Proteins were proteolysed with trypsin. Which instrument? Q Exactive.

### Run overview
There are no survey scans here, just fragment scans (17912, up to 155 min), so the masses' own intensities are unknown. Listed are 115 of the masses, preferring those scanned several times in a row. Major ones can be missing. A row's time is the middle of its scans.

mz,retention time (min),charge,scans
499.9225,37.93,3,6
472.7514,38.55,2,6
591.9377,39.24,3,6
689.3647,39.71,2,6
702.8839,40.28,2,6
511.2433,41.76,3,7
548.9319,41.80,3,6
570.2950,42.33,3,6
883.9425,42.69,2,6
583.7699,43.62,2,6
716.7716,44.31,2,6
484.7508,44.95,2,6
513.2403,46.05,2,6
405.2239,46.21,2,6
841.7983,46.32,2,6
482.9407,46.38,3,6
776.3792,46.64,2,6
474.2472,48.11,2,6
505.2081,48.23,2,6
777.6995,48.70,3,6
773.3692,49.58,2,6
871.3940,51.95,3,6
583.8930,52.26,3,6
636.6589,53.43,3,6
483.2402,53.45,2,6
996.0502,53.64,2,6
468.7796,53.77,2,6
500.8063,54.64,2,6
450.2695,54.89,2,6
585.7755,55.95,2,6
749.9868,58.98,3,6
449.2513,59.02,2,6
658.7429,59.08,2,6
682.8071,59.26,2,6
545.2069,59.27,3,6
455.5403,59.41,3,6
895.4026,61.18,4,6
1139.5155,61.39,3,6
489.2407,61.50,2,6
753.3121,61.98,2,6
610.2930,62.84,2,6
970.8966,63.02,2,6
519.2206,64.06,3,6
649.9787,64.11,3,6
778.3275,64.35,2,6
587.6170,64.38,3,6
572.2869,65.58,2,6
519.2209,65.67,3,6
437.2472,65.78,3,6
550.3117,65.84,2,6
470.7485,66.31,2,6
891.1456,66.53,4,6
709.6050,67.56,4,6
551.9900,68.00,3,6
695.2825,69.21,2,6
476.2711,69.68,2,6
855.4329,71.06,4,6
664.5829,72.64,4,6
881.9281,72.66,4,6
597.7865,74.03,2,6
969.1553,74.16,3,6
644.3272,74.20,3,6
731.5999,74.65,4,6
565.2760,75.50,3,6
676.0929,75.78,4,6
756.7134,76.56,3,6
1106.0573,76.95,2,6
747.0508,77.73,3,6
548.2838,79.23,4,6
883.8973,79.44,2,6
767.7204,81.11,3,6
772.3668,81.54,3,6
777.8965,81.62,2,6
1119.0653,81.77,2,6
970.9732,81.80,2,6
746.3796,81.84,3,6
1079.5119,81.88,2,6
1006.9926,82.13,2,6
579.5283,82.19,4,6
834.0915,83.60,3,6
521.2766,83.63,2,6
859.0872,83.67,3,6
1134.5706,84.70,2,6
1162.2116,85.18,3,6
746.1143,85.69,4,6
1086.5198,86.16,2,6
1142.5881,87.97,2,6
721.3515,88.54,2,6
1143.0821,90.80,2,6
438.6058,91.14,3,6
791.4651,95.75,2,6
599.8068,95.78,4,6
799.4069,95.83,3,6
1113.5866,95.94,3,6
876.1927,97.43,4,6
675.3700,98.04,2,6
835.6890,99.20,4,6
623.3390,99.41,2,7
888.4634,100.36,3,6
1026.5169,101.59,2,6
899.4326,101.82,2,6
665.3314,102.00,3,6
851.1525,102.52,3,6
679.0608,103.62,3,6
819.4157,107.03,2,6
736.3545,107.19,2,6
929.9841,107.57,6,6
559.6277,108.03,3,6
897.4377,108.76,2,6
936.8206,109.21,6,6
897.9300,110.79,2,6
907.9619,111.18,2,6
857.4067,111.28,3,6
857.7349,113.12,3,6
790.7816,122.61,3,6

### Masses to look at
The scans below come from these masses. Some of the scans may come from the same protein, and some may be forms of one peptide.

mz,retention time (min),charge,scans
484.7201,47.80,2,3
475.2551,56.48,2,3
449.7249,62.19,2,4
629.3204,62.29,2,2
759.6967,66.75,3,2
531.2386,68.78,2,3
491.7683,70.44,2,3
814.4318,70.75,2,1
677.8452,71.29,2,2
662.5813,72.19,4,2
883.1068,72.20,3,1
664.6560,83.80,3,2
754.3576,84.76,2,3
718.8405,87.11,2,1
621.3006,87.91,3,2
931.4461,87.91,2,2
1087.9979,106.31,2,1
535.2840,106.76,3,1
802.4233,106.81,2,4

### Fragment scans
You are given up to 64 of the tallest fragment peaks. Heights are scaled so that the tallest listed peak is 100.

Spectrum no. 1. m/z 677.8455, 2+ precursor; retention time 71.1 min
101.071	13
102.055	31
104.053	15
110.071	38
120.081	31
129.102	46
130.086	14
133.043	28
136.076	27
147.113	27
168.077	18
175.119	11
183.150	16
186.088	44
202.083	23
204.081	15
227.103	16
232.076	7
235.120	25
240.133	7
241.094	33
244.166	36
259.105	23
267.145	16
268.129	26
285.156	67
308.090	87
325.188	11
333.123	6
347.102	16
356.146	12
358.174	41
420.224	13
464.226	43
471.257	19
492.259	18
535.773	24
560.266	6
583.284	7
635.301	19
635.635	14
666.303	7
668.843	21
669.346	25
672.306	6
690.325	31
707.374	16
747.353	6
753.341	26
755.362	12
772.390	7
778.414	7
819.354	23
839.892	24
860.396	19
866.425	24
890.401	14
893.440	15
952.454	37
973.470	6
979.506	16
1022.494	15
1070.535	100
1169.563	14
Leading candidate: QGVPLNYYC[Carbamidomethyl]IK [almost certain, 99%]
Source protein: Hemelipoglycoprotein, putative (IscW_ISCW012424, B7QGE3)
What each peak is: y8 (1070.535) | b3 (285.156) | y1-H2O (129.102) | b2 (186.088) | Imm-C(cam) (133.043) | Imm-Y (136.076) | y1 (147.113) | b3-NH3 (268.129) | precursor-H2O++ isotope (669.346) | y8++ (535.773) | precursor-H2O++ (668.843) | y6 (860.396) | b2-H2O (168.077) | b3-H2O (267.145) | y1-NH3 (130.086) | y3 (420.224) | a1 (101.071) | b7-NH3 (755.362) | internal PLN (325.188) | b7 (772.390) | y4 (583.284) | y7 (973.470)

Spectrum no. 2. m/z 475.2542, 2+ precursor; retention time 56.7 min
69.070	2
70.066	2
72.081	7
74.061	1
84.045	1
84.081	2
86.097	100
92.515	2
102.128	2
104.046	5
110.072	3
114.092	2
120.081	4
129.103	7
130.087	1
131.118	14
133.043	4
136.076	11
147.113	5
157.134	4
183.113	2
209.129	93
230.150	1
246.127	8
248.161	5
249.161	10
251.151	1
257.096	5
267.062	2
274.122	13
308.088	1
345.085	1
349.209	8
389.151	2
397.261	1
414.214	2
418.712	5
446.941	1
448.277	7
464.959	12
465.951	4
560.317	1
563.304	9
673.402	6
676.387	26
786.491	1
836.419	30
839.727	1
Leading candidate: IC[Carbamidomethyl]LDVTTK [almost certain, 99%]
Source protein: Hemelipoglycoprotein, putative (IscW_ISCW012424, B7QGE3)
What each peak is: Imm-L/I (86.097) | y7 (836.419) | y6 (676.387) | b2 (274.122) | y5 (563.304) | a2 (246.127) | y3 (349.209) | y1-H2O (129.103) | y4 (448.277) | Imm-V (72.081) | y2 (248.161) | y1 (147.113) | y7++ (418.712) | Imm-C(cam) (133.043) | internal C[Carbamidomethyl]LD (389.151) | Imm-K-NH3 (84.081) | y2-H2O (230.150) | Imm-T (74.061) | y1-NH3 (130.087)

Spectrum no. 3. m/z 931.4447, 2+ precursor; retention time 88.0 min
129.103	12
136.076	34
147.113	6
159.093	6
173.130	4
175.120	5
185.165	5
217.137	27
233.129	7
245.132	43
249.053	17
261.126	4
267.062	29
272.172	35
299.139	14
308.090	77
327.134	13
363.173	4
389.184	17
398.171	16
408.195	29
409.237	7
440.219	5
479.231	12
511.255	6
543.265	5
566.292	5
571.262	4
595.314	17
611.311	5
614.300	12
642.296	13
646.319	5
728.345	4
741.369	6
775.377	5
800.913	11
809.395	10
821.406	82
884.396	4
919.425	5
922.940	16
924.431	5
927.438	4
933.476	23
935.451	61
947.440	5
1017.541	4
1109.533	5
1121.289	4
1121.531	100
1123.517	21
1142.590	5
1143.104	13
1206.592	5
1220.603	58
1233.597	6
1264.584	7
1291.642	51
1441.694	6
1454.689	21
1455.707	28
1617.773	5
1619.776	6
Leading candidate: MLYYAVWNPEWHPR [almost certain, 99%]
Source protein: Hemelipoglycoprotein, putative (IscW_ISCW012424, B7QGE3)
What each peak is: y8 (1121.531) | y6 (821.406) | y7 (935.451) | y9 (1220.603) | y10 (1291.642) | b2 (245.132) | y2 (272.172) | Imm-Y (136.076) | b3 (408.195) | a2 (217.137) | y11 (1454.689) | y4 (595.314) | precursor-NH3++ (922.940) | internal YYA (398.171) | internal YY-CO (299.139) | b5 (642.296) | internal YY (327.134) | a5 (614.300) | y12++ (809.395) | y3 (409.237) | Imm-W (159.093) | internal LYYA (511.255) | b6 (741.369) | internal LYY (440.219) | y12 (1617.773) | y10++ (646.319) | a4 (543.265) | y1 (175.120) | b7 (927.438) | b4 (571.262)

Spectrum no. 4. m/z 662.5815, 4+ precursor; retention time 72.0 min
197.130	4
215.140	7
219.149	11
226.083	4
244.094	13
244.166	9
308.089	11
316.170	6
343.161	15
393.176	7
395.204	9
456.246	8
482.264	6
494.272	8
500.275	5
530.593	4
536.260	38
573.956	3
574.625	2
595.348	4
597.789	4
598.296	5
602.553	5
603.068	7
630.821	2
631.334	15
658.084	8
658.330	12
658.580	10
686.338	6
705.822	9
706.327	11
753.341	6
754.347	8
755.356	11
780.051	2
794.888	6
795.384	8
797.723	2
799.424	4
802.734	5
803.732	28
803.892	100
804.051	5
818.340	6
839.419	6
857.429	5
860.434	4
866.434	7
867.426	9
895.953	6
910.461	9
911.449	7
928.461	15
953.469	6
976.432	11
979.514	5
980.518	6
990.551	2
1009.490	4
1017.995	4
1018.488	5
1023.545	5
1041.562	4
Leading candidate: ELKEIEDALPVTDREYDHVYGR [almost certain, 99%]
Source protein: Hemelipoglycoprotein, putative (IscW_ISCW012424, B7QGE3)
What each peak is: y13++ (803.892) | y13+++ (536.260) | b8 (928.461) | y5 (631.334) | precursor-NH3++++ (658.330) | y11++ isotope (706.327) | y12++ (755.356) | precursor-NH3++++ isotope (658.580) | y3 (395.204) | y11++ (705.822) | b8-H2O (910.461) | precursor-H2O++++ (658.084) | y13-NH3++ (795.384) | y4 (494.272) | a2 (215.140) | b8-NH3 (911.449) | b7-H2O (839.419) | y13-H2O++ (794.888) | b4-H2O (482.264) | y16++ (953.469) | y15++ (895.953) | y5++ (316.170) | y9++ isotope (598.296) | b9-H2O (1023.545) | b7 (857.429) | b4 (500.275) | b5-H2O (595.348) | y14++ (860.434) | y9++ (597.789) | b9 (1041.562) | y17++ (1017.995) | internal PV (197.130) | y17-NH3++ (1009.490) | y14+++ (573.956)

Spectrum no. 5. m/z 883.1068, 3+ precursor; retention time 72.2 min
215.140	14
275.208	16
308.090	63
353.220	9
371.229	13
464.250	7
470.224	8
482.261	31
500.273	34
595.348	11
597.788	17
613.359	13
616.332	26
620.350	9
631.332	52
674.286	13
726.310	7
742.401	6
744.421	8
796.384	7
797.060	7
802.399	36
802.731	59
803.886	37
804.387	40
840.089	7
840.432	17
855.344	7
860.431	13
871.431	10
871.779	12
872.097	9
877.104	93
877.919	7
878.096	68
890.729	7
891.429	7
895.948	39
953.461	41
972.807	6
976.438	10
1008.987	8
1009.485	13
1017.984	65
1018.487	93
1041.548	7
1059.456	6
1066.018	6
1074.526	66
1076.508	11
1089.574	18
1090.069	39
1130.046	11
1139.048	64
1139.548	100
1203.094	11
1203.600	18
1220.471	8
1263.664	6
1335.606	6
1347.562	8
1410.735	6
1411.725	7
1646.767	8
Same neutral mass as scan 4, in a different charge state and at about the same time. Recurring here: scan 4's b9, y5, y9++, y13++, y14++, y15++, y16++ and y17++.
Leading candidate: ELKEIEDALPVTDREYDHVYGR [highly likely, 90%]
Source protein: Hemelipoglycoprotein, putative (IscW_ISCW012424, B7QGE3)
What each peak is: y19++ isotope (1139.548) | y17++ isotope (1018.487) | precursor-H2O+++ (877.104) | y18++ (1074.526) | y17++ (1017.984) | y19++ (1139.048) | y20+++ isotope (802.731) | y5 (631.332) | y16++ (953.461) | y13++ isotope (804.387) | y15++ (895.948) | y13++ (803.886) | y20+++ (802.399) | b4 (500.273) | b4-H2O (482.261) | y20++ isotope (1203.600) | y9++ (597.788) | a2 (215.140) | b3 (371.229) | b5 (613.359) | y14++ (860.431) | b17++ isotope (1009.485) | y20++ (1203.094) | y19-H2O++ (1130.046) | b5-H2O (595.348) | b3-H2O (353.220) | b17++ (1008.987) | y21+++ (840.089) | b9 (1041.548) | b6 (742.401) | y18-NH3++ (1066.018)
Another precursor seems to contribute: TDKEHDEGFC[Carbamidomethyl]KPSIVSHFFNYEIKPEDKK/4 at m/z 881.92, with y2 (275.208) | y5 (616.332) | b6 (726.310) | y10 (1263.664) | b11 (1347.562) | y11 (1410.735)

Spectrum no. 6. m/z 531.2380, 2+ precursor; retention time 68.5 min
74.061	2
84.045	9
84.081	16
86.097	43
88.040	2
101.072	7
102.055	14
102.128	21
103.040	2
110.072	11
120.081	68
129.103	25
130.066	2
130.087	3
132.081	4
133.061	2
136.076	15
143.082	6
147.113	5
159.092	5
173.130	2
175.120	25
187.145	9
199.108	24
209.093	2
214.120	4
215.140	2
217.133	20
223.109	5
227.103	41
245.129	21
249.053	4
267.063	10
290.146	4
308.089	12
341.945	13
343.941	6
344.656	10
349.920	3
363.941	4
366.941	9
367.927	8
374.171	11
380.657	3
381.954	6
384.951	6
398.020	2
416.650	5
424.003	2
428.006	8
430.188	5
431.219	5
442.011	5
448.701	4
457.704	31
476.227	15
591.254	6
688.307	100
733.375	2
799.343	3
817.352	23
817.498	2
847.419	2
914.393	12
Leading candidate: FPEPDWDR [almost certain, 99%]
Source protein: Hemelipoglycoprotein, putative (IscW_ISCW012424, B7QGE3)
What each peak is: y5 (688.307) | Imm-F (120.081) | internal PE (227.103) | y7++ (457.704) | y1 (175.120) | internal PE-CO (199.108) | y6 (817.352) | b2 (245.129) | a2 (217.133) | y3 (476.227) | Imm-E (102.055) | y7 (914.393) | b3 (374.171) | y5++ (344.656) | Imm-E-H2O (84.045) | y4 (591.254) | Imm-W (159.092) | y7-H2O++ (448.701) | y2 (290.146) | y6-H2O (799.343) | internal PE-H2O (209.093) | Imm-D (88.040)

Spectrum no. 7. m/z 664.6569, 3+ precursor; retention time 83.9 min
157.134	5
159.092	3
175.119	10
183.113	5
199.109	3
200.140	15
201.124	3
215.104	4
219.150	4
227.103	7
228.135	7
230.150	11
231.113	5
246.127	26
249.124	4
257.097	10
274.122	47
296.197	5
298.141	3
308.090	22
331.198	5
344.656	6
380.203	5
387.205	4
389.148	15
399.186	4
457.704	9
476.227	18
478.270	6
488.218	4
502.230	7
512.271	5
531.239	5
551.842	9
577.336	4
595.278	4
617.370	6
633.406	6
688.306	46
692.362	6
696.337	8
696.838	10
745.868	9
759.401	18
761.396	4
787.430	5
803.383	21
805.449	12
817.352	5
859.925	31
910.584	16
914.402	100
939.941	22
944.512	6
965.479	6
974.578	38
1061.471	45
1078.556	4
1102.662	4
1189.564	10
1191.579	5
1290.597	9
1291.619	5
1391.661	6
Compared with scan 6, the neutral mass is about 930.49 Da heavier. Recurring here: scan 6's y1, y3, y5, y5++, y6, y7 and y7++.
Leading candidate: IC[Carbamidomethyl]LDVTTKFPEPDWDR [almost certain, 99%]
Source protein: Hemelipoglycoprotein, putative (IscW_ISCW012424, B7QGE3)
What each peak is: y7 (914.402) | b2 (274.122) | y5 (688.306) | y8 (1061.471) | y14++ (859.925) | a2 (246.127) | y15++ (939.941) | y3 (476.227) | internal C[Carbamidomethyl]LD (389.148) | internal TK (230.150) | y9 (1189.564) | y1 (175.119) | y11++ isotope (696.838) | y12++ (745.868) | y7++ (457.704) | y11++ (696.337) | internal PE (227.103) | b4 (502.230) | internal TTKF (478.270) | y11 (1391.661) | y5++ (344.656) | y6 (817.352) | internal TTK (331.198) | y8++ (531.239) | internal VT-H2O (183.113) | b3 (387.205) | internal C[Carbamidomethyl]LDV (488.218) | internal DV (215.104) | b9 (1078.556) | Imm-W (159.092) | internal VT (201.124) | internal PE-CO (199.109)

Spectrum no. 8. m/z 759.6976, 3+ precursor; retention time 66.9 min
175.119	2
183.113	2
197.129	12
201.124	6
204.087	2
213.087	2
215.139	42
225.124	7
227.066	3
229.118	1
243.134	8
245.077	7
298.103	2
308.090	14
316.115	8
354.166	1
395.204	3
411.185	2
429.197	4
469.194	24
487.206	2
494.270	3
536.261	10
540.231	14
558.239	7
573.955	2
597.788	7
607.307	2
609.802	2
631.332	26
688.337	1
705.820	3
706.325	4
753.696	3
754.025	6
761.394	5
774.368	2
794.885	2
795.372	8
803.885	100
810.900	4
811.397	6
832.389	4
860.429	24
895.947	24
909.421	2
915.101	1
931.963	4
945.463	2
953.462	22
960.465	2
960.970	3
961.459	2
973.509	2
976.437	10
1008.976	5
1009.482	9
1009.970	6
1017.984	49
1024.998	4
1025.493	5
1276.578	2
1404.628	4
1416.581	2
Relative to scan 4, this peptide measures about 370.23 Da lighter. Shared peaks include scan 4's y5, y9++, y11++, y13++, y14++, y15++, y16++ and y17++. Moved by the same mass: scan 4's b7 to 487.206 (b4 here), b8 to 558.239 (b5 here).
Leading candidate: EIEDALPVTDREYDHVYGR [almost certain, 99%]
Source protein: Hemelipoglycoprotein, putative (IscW_ISCW012424, B7QGE3)
What each peak is: y13++ (803.885) | y17++ (1017.984) | a2 (215.139) | y5 (631.332) | y14++ (860.429) | y15++ (895.947) | b4-H2O (469.194) | y16++ (953.462) | b5-H2O (540.231) | internal PV (197.129) | y17-NH3++ (1009.482) | b2 (243.134) | internal EDA (316.115) | y13-NH3++ (795.372) | internal ED (245.077) | b2-H2O (225.124) | b5 (558.239) | y9++ (597.788) | precursor-NH3+++ (754.025) | internal VT (201.124) | y17-H2O++ (1008.976) | y11++ isotope (706.325) | internal IEDA (429.197) | y11++ (705.820) | y4 (494.270) | y3 (395.204) | internal ED-H2O (227.066) | precursor-H2O+++ (753.696) | y7 (909.421) | b4 (487.206) | internal VT-H2O (183.113) | y1 (175.119) | y13-H2O++ (794.885) | internal EDA-H2O (298.103) | b3-H2O (354.166)

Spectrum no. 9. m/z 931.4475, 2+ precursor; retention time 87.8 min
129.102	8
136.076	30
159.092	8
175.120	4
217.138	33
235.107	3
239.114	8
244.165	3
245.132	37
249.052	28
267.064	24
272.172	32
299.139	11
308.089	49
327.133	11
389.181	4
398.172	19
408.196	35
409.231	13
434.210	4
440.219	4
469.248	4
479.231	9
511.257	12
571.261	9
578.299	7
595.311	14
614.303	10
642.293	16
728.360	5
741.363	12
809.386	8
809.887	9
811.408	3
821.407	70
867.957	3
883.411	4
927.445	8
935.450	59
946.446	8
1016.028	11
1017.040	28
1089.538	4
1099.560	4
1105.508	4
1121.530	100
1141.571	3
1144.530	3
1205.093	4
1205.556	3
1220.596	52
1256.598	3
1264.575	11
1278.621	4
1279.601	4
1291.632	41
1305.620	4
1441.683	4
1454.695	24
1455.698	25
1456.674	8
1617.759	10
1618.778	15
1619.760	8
Same precursor as scan 3 and at about the same time. The peaks in common include scan 3's y6, y7, y8, y9, y10, y11, y12 and y12++.
Leading candidate: MLYYAVWNPEWHPR [almost certain, 99%]
Source protein: Hemelipoglycoprotein, putative (IscW_ISCW012424, B7QGE3)
What each peak is: y8 (1121.530) | y6 (821.407) | y7 (935.450) | y9 (1220.596) | y10 (1291.632) | b2 (245.132) | b3 (408.196) | a2 (217.138) | y2 (272.172) | Imm-Y (136.076) | y11 isotope (1455.698) | y11 (1454.695) | internal YYA (398.172) | b5 (642.293) | y4 (595.311) | y3 (409.231) | internal LYYA (511.257) | b6 (741.363) | internal YY-CO (299.139) | internal YY (327.133) | a5 (614.303) | y12 (1617.759) | b4 (571.261) | y12++ isotope (809.887) | y12++ (809.386) | b7 (927.445) | Imm-W (159.092) | y1 (175.120) | internal LYY (440.219) | internal YA (235.107)

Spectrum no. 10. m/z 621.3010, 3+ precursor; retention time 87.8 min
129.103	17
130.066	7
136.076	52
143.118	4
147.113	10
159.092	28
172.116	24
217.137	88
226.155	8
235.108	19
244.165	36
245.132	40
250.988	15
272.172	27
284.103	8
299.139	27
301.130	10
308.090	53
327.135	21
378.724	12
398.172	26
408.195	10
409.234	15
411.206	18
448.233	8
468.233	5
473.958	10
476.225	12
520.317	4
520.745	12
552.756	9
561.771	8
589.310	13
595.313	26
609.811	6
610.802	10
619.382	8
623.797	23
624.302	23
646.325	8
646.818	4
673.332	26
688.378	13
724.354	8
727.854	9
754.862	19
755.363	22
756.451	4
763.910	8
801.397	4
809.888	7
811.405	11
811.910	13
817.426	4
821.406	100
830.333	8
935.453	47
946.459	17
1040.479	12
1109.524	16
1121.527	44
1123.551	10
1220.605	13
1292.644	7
The same neutral mass as scan 9, in a different charge state and at about the same time. Shared peaks include scan 9's b3, y2, y3, y4, y6, y7, y8 and y9.
Leading candidate: MLYYAVWNPEWHPR [almost certain, 99%]
Source protein: Hemelipoglycoprotein, putative (IscW_ISCW012424, B7QGE3)
What each peak is: y6 (821.406) | a2 (217.137) | Imm-Y (136.076) | y7 (935.453) | y8 (1121.527) | b2 (245.132) | Imm-W (159.092) | internal YY-CO (299.139) | y2 (272.172) | y4 (595.313) | internal YYA (398.172) | internal YY (327.135) | internal YA (235.108) | y6++ (411.206) | y3 (409.234) | y9 (1220.605) | b3 (408.195) | internal WN (301.130) | y9++ (610.802) | y8-NH3++ (552.756) | y11++ (727.854) | y5 (724.354) | y10++ (646.325) | y7++ (468.233)

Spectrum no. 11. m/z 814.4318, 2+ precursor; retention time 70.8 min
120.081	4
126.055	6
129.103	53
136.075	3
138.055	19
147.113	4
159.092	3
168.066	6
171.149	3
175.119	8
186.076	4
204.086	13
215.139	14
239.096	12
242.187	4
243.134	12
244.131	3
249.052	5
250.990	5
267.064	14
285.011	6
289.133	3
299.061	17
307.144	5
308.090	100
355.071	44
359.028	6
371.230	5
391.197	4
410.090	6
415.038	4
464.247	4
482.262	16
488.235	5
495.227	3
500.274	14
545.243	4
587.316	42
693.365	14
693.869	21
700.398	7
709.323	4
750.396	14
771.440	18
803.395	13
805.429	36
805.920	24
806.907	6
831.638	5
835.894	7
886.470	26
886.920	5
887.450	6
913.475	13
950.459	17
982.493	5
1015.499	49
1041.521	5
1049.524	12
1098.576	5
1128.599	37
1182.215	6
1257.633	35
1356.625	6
Against scan 5, this peptide measures about 1019.45 Da lighter. The peaks in common include that scan's b3 and b4. Moved by the same mass, divided by the ion's charge: that scan's y20++ to 693.365 (y12++ here).
Leading candidate: ELKEIEDALPVTDR [almost certain, 99%]
Source protein: Hemelipoglycoprotein, putative (IscW_ISCW012424, B7QGE3)
What each peak is: y9 (1015.499) | y5 (587.316) | y10 (1128.599) | precursor-H2O++ (805.429) | y11 (1257.633) | y8 (886.470) | precursor-NH3++ (805.920) | y12++ isotope (693.869) | y7 (771.440) | b4-H2O (482.262) | y12++ (693.365) | a2 (215.139) | b4 (500.274) | b2 (243.134) | y1 (175.119) | y6 (700.398) | b3 (371.230) | y3 (391.197) | internal LK (242.187)

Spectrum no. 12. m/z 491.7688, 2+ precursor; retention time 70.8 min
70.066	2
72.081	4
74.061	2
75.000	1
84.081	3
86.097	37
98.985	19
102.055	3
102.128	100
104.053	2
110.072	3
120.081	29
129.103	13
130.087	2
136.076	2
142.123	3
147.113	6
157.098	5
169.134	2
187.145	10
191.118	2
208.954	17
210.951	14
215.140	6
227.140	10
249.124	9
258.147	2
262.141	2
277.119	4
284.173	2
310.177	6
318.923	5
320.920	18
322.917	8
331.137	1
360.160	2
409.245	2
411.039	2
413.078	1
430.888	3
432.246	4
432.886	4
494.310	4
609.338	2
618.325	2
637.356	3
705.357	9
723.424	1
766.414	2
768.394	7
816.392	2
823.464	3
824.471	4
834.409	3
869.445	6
Leading candidate: LTMDIVYK [almost certain, 99%]
Source protein: Hemelipoglycoprotein, putative (IscW_ISCW012424, B7QGE3)
What each peak is: Imm-L/I (86.097) | y1-H2O (129.103) | a2 (187.145) | y6 (768.394) | b2 (215.140) | y7 (869.445) | y1 (147.113) | y2 (310.177) | Imm-V (72.081) | Imm-K-NH3 (84.081) | y5 (637.356) | internal MDI (360.160) | y1-NH3 (130.087) | Imm-M (104.053) | y3 (409.245) | Imm-Y (136.076) | Imm-T (74.061)

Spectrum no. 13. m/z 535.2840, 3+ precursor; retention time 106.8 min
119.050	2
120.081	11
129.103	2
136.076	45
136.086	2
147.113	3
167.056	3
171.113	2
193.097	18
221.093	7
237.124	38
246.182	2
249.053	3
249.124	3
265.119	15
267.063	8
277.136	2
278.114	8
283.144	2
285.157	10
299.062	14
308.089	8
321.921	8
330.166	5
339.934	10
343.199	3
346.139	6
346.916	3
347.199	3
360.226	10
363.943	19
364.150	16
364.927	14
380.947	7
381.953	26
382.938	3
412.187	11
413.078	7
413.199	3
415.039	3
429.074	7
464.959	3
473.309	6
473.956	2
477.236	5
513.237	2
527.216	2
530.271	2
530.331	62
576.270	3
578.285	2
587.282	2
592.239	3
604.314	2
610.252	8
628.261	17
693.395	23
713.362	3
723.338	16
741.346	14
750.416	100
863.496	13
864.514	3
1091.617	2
Leading candidate: TYFTDLLGYGLNVK [almost certain, 99%]
Source protein: Hemelipoglycoprotein, putative (IscW_ISCW012424, B7QGE3)
What each peak is: y7 (750.416) | y5 (530.331) | Imm-Y (136.076) | a2 (237.124) | y6 (693.395) | internal GY-CO (193.097) | b5 (628.261) | internal FTD (364.150) | b6-H2O (723.338) | b2 (265.119) | b6 (741.346) | y8 (863.496) | Imm-F (120.081) | b3 (412.187) | y3 (360.226) | internal GLN (285.157) | b5-H2O (610.252) | internal GYG (278.114) | internal GY (221.093) | y4 (473.309) | internal FTD-H2O (346.139) | internal TDL (330.166) | internal FTDL (477.236) | y1 (147.113) | y6++ (347.199) | y3-NH3 (343.199) | internal FT (249.124) | internal YFTD (527.216) | y1-H2O (129.103) | y2 (246.182) | b4 (513.237) | y10 (1091.617) | internal LG (171.113)

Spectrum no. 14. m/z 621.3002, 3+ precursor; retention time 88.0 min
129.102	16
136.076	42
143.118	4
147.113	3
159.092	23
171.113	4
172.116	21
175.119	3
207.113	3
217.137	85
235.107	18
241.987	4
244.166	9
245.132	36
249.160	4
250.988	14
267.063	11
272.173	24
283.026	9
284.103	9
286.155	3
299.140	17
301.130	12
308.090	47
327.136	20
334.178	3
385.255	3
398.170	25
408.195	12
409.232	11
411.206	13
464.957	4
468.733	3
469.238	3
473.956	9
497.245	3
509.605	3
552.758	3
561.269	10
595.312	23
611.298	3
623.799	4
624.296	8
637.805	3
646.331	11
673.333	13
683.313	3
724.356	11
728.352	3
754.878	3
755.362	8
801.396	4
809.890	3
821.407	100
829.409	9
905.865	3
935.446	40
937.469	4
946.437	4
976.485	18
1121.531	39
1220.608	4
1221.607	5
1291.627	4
The same neutral mass as scan 9, at another charge and at about the same time. Recurring here: that scan's y2, y3, y4, y6, y7, y8, y9 and y10.
Leading candidate: MLYYAVWNPEWHPR [almost certain, 99%]
Source protein: Hemelipoglycoprotein, putative (IscW_ISCW012424, B7QGE3)
What each peak is: y6 (821.407) | a2 (217.137) | Imm-Y (136.076) | y7 (935.446) | y8 (1121.531) | b2 (245.132) | internal YYA (398.170) | y2 (272.173) | Imm-W (159.092) | y4 (595.312) | internal YY (327.136) | internal YA (235.107) | internal YY-CO (299.140) | y6++ (411.206) | internal WN (301.130) | b3 (408.195) | y3 (409.232) | y5 (724.356) | y8++ (561.269) | y9 isotope (1221.607) | y9 (1220.608) | internal AV-CO (143.118) | y10 (1291.627) | internal AV (171.113) | internal VW (286.155) | y8-NH3++ (552.758) | internal YA-CO (207.113) | internal YAV (334.178) | y1 (175.119) | internal YYAV (497.245) | y10-NH3++ (637.805)

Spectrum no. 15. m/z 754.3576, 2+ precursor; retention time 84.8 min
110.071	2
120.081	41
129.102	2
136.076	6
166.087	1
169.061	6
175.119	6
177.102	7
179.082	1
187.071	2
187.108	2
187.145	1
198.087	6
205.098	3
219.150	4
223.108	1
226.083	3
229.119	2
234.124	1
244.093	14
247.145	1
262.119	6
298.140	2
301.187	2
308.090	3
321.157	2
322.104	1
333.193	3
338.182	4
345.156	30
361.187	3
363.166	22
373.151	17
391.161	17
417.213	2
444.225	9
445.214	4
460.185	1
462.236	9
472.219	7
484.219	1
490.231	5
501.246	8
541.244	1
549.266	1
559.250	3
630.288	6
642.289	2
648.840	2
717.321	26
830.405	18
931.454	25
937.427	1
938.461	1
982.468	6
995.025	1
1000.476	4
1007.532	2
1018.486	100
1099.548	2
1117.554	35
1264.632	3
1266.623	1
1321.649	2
Leading candidate: EGGFVSTLSEYYR [almost certain, 99%]
Source protein: Hemelipoglycoprotein, putative (IscW_ISCW012424, B7QGE3)
What each peak is: y8 (1018.486) | Imm-F (120.081) | y9 (1117.554) | y5 (717.321) | y7 (931.454) | a4 (363.166) | y6 (830.405) | b4 (391.161) | b4-H2O (373.151) | b3 (244.093) | a5 (462.236) | y3 (501.246) | internal GF-CO (177.102) | b5-H2O (472.219) | y1 (175.119) | y4 (630.288) | b2-H2O (169.061) | internal GGF (262.119) | Imm-Y (136.076) | b5 (490.231) | y2 (338.182) | y8-H2O (1000.476) | internal FV-CO (219.150) | internal GGFV (361.187) | internal GF (205.098) | b6-H2O (559.250) | b3-H2O (226.083) | y10 (1264.632) | b2 (187.071) | y11 (1321.649) | internal VS (187.108) | y9-H2O (1099.548) | y2-NH3 (321.157) | internal FV (247.145) | y3-NH3 (484.219)

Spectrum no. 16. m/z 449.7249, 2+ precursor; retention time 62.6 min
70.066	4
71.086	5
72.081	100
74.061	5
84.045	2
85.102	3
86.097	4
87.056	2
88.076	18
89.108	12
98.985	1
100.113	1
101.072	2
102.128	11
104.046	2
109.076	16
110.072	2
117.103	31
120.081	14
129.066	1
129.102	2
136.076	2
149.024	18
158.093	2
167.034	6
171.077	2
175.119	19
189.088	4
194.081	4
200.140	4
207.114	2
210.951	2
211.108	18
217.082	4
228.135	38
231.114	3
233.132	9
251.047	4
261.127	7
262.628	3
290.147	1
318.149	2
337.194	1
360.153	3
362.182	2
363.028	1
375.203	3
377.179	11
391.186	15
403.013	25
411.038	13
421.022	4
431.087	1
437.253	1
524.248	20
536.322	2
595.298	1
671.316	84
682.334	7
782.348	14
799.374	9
Leading candidate: VQFFSDR [almost certain, 99%]
Source protein: Hemelipoglycoprotein, putative (IscW_ISCW012424, B7QGE3)
What each peak is: Imm-V (72.081) | y5 (671.316) | b2 (228.135) | y4 (524.248) | y1 (175.119) | b2-NH3 (211.108) | y6-H2O++ (391.186) | Imm-F (120.081) | y6-NH3 (782.348) | y3 (377.179) | y6 (799.374) | a2 (200.140) | y3-NH3 (360.153) | y4++ (262.628) | b3 (375.203) | Imm-Q-NH3 (84.045) | Imm-Q (101.072) | y1-NH3 (158.093) | y2 (290.147)

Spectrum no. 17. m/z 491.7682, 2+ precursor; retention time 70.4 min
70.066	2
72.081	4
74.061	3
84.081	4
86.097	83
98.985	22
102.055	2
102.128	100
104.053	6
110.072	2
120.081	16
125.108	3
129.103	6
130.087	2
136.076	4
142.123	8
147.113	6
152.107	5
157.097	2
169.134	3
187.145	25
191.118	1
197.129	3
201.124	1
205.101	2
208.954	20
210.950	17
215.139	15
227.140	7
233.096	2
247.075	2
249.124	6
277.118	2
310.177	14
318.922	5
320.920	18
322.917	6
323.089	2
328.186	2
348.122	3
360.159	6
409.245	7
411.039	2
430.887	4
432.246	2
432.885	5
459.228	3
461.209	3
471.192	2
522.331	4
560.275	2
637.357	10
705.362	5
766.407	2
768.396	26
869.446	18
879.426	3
Same precursor as scan 12 and at about the same time. Shared peaks include scan 12's b2, y1, y2, y3, y5, y6 and y7.
Leading candidate: LTMDIVYK [almost certain, 99%]
Source protein: Hemelipoglycoprotein, putative (IscW_ISCW012424, B7QGE3)
What each peak is: Imm-L/I (86.097) | y6 (768.396) | a2 (187.145) | y7 (869.446) | b2 (215.139) | y2 (310.177) | y5 (637.357) | y3 (409.245) | y1 (147.113) | internal MDI (360.159) | y1-H2O (129.103) | Imm-M (104.053) | Imm-Y (136.076) | y4 (522.331) | Imm-K-NH3 (84.081) | Imm-V (72.081) | internal MDIV (459.228) | b4 (461.209) | internal TMD (348.122) | b2-H2O (197.129) | Imm-T (74.061) | y1-NH3 (130.087) | internal TM-CO (205.101) | internal MD (247.075) | internal TM (233.096) | internal DIV (328.186)

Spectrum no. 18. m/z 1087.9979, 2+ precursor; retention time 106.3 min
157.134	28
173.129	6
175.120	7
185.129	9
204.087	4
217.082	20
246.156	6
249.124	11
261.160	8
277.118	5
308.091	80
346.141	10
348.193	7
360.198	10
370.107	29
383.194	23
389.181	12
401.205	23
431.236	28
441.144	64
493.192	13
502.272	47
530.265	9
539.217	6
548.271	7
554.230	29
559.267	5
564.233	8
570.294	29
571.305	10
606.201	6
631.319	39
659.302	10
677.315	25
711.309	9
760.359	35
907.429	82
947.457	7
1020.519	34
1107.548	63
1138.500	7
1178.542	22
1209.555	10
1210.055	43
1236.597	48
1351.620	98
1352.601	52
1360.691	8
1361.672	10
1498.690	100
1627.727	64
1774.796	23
Leading candidate: AIDTFEFDESLFEEAANAR [almost certain, 99%]
Source protein: Hemelipoglycoprotein, putative (IscW_ISCW012424, B7QGE3)
What each peak is: y13 (1498.690) | y12 (1351.620) | y8 (907.429) | y14 (1627.727) | y10 (1107.548) | y11 (1236.597) | y5 (502.272) | y6 (631.319) | y7 (760.359) | y9 (1020.519) | a2 (157.134) | y4 (431.236) | b6 (677.315) | y15 (1774.796) | b4-H2O (383.194) | b4 (401.205) | internal DT (217.082) | internal DTFE (493.192) | internal TF (249.124) | b6-H2O (659.302) | y3 (360.198) | b2 (185.129) | b5-H2O (530.265) | internal LF (261.160) | b5 (548.271) | internal SLF (348.193) | y1 (175.120) | y2 (246.156) | internal FEFD (539.217) | internal FE (277.118)

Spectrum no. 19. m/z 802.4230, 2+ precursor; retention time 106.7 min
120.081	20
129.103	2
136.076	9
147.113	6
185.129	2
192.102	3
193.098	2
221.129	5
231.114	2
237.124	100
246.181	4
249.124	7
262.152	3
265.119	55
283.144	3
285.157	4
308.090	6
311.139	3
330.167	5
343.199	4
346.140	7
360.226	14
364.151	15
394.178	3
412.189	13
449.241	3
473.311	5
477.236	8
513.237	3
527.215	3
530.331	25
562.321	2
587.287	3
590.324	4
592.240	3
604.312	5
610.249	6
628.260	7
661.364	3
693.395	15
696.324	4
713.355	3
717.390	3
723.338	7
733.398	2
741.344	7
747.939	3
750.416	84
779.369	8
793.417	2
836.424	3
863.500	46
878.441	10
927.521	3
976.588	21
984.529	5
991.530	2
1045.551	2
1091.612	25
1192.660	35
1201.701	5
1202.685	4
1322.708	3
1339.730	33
Same neutral mass as scan 13, in a different charge state and at about the same time. The peaks in common include scan 13's y2, y3, y4, y5, y6, y7, y8 and y10.
Leading candidate: TYFTDLLGYGLNVK [almost certain, 99%]
Source protein: Hemelipoglycoprotein, putative (IscW_ISCW012424, B7QGE3)
What each peak is: a2 (237.124) | y7 (750.416) | b2 (265.119) | y8 (863.500) | y11 (1192.660) | y12 (1339.730) | y10 (1091.612) | y5 (530.331) | y9 (976.588) | Imm-F (120.081) | internal FTD (364.151) | y6 (693.395) | y3 (360.226) | b3 (412.189) | Imm-Y (136.076) | internal FTDL (477.236) | internal FTD-H2O (346.140) | internal FT (249.124) | b6-H2O (723.338) | b6 (741.344) | b5 (628.260) | b5-H2O (610.249) | y1 (147.113) | internal TDL (330.167) | y4 (473.311) | internal FT-CO (221.129) | y2 (246.181) | y3-NH3 (343.199) | internal GLN (285.157) | y12-H2O++ (661.364) | y12-NH3 (1322.708) | b3-H2O (394.178) | internal YFTD (527.215) | b4 (513.237) | a6 (713.355) | b7-H2O (836.424) | internal YF-CO (283.144) | internal YF (311.139) | internal FT-H2O (231.114) | precursor-H2O++ (793.417) | y1-H2O (129.103)

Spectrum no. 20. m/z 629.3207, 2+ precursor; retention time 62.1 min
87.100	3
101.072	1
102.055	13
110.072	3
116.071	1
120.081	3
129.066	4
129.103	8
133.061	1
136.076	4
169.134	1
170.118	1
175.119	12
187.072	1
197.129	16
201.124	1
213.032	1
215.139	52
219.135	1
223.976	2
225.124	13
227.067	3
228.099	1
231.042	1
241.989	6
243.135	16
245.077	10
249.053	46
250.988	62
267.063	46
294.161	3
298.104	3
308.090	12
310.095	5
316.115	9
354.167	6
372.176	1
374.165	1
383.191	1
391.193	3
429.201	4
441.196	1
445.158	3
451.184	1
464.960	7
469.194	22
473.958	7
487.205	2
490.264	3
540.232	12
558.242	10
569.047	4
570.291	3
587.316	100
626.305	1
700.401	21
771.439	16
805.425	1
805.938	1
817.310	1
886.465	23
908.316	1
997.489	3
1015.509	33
Compared with scan 11, this peptide measures about 370.22 Da lighter. Shared peaks include that scan's b2, y1, y3, y5, y6, y7, y8 and y9.
Leading candidate: EIEDALPVTDR [almost certain, 99%]
Source protein: Hemelipoglycoprotein, putative (IscW_ISCW012424, B7QGE3)
What each peak is: y5 (587.316) | a2 (215.139) | y9 (1015.509) | y8 (886.465) | b4-H2O (469.194) | y6 (700.401) | y7 (771.439) | internal PV (197.129) | b2 (243.135) | a1 (102.055) | b2-H2O (225.124) | y1 (175.119) | b5-H2O (540.232) | internal ED (245.077) | b5 (558.242) | internal EDA (316.115) | b3-H2O (354.167) | internal IEDA (429.201) | y5-NH3 (570.291) | internal EDA-H2O (298.104) | y9-H2O (997.489) | y5++ (294.161) | y4 (490.264) | y3 (391.193) | internal ED-H2O (227.067) | b4 (487.205) | internal DA (187.072) | b3 (372.176) | y3-NH3 (374.165) | internal PV-CO (169.134) | internal VT (201.124)

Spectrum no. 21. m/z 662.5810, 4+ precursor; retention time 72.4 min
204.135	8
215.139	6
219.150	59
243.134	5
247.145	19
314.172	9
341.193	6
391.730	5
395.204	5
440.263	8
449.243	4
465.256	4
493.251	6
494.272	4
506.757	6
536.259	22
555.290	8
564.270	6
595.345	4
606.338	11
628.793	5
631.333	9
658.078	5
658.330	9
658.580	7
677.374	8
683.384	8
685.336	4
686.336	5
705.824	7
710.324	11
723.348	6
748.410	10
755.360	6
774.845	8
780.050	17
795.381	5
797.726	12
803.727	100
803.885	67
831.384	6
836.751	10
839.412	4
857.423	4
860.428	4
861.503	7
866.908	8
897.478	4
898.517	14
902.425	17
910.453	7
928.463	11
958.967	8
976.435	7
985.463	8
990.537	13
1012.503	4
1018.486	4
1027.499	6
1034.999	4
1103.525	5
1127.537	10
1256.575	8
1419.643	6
Same precursor as scan 4 and at about the same time. Recurring here: that scan's y3, y4, y5, y11++, y12++, y13++, y13+++ and y14++.
Leading candidate: ELKEIEDALPVTDREYDHVYGR [highly likely, 90%]
Source protein: Hemelipoglycoprotein, putative (IscW_ISCW012424, B7QGE3)
What each peak is: y13++ (803.885) | y13+++ (536.259) | b8 (928.463) | precursor-NH3++++ (658.330) | y5 (631.333) | b8-H2O (910.453) | y11++ (705.824) | precursor-NH3++++ isotope (658.580) | a2 (215.139) | y12++ (755.360) | b2 (243.134) | y3 (395.204) | precursor-H2O++++ (658.078) | y14++ (860.428) | y4 (494.272) | b7-H2O (839.412) | b5-H2O (595.345) | b7 (857.423)

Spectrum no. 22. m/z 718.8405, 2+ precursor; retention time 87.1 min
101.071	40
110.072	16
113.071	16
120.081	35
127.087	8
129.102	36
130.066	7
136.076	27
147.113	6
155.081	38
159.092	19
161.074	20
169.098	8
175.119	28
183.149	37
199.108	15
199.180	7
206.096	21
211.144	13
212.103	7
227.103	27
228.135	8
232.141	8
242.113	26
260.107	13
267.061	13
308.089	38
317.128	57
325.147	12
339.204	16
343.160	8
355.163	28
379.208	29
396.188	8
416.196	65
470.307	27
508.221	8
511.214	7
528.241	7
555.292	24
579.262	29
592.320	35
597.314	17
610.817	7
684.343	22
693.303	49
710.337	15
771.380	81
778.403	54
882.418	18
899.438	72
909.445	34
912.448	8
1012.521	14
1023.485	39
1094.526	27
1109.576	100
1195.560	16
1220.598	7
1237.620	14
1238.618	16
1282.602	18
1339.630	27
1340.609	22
Leading candidate: PGSTANMWNVFGR [almost certain, 99%]
Source protein: Hemelipoglycoprotein, putative (IscW_ISCW012424, B7QGE3)
What each peak is: internal ANM (317.128) | y6 (778.403) | y8 (1023.485) | b2 (155.081) | y5 (592.320) | Imm-F (120.081) | y7 (909.445) | y3 (379.208) | y1 (175.119) | y12 (1339.630) | y9 (1094.526) | b3 (242.113) | Imm-W (159.092) | y11 (1282.602) | y10 (1195.560) | precursor-NH3++ (710.337) | b4-H2O (325.147) | b5-H2O (396.188) | b4 (343.160) | a2 (127.087) | y2 (232.141) | b6-NH3 (511.214) | b6 (528.241)

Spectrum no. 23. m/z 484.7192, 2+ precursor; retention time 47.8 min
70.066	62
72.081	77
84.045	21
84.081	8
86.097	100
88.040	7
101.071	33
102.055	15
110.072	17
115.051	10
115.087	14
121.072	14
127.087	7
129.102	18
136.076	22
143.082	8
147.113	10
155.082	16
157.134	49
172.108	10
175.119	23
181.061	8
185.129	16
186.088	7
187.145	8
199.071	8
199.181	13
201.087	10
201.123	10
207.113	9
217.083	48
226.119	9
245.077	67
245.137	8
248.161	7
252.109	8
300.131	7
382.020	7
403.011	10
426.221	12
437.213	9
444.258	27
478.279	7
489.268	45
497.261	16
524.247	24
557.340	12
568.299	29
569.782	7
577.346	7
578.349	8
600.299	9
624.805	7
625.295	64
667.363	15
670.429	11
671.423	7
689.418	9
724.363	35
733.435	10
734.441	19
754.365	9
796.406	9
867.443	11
Leading candidate: DEVTSFDR [highly likely, 85%] or another sequence or form [less likely, 15%]
Source protein: Hemelipoglycoprotein, putative (IscW_ISCW012424, B7QGE3)
What each peak is: Imm-V (72.081) | b2 (245.077) | y5 (625.295) | a2 (217.083) | y6 (724.363) | y4 (524.247) | y1 (175.119) | Imm-E-H2O (84.045) | Imm-E (102.055) | y3 (437.213) | a1 (88.040)

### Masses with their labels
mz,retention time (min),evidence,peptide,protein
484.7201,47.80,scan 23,DEVTSFDR,"Hemelipoglycoprotein, putative (B7QGE3)"
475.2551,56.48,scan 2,IC[Carbamidomethyl]LDVTTK,"Hemelipoglycoprotein, putative (B7QGE3)"
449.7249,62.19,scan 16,VQFFSDR,"Hemelipoglycoprotein, putative (B7QGE3)"
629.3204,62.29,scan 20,EIEDALPVTDR,"Hemelipoglycoprotein, putative (B7QGE3)"
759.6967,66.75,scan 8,EIEDALPVTDREYDHVYGR,"Hemelipoglycoprotein, putative (B7QGE3)"
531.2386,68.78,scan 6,FPEPDWDR,"Hemelipoglycoprotein, putative (B7QGE3)"
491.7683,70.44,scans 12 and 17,LTMDIVYK,"Hemelipoglycoprotein, putative (B7QGE3)"
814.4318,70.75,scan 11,ELKEIEDALPVTDR,"Hemelipoglycoprotein, putative (B7QGE3)"
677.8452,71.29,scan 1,QGVPLNYYC[Carbamidomethyl]IK,"Hemelipoglycoprotein, putative (B7QGE3)"
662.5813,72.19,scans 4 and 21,ELKEIEDALPVTDREYDHVYGR,"Hemelipoglycoprotein, putative (B7QGE3)"
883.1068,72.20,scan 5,ELKEIEDALPVTDREYDHVYGR,"Hemelipoglycoprotein, putative (B7QGE3)"
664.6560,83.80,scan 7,IC[Carbamidomethyl]LDVTTKFPEPDWDR,"Hemelipoglycoprotein, putative (B7QGE3)"
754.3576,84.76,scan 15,EGGFVSTLSEYYR,"Hemelipoglycoprotein, putative (B7QGE3)"
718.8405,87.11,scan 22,PGSTANMWNVFGR,"Hemelipoglycoprotein, putative (B7QGE3)"
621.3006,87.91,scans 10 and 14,MLYYAVWNPEWHPR,"Hemelipoglycoprotein, putative (B7QGE3)"
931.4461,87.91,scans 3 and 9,MLYYAVWNPEWHPR,"Hemelipoglycoprotein, putative (B7QGE3)"
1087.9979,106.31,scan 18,AIDTFEFDESLFEEAANAR,"Hemelipoglycoprotein, putative (B7QGE3)"
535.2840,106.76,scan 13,TYFTDLLGYGLNVK,"Hemelipoglycoprotein, putative (B7QGE3)"
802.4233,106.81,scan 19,TYFTDLLGYGLNVK,"Hemelipoglycoprotein, putative (B7QGE3)"

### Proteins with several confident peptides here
- Scans 1, 2, 3, 4, 5, 6, 7, 8, 9, 10, 11, 12, 13, 14, 15, 16, 17, 18, 19, 20, 21, 22 and 23: 16 peptides of Hemelipoglycoprotein, putative (IscW_ISCW012424, B7QGE3). These scans cover residues 519-531, 542-563, 572-590, 761-782, 806-819, 904-910, 923-938, 1017-1027, 1038-1045 and 1064-1076 of its 1325 residues.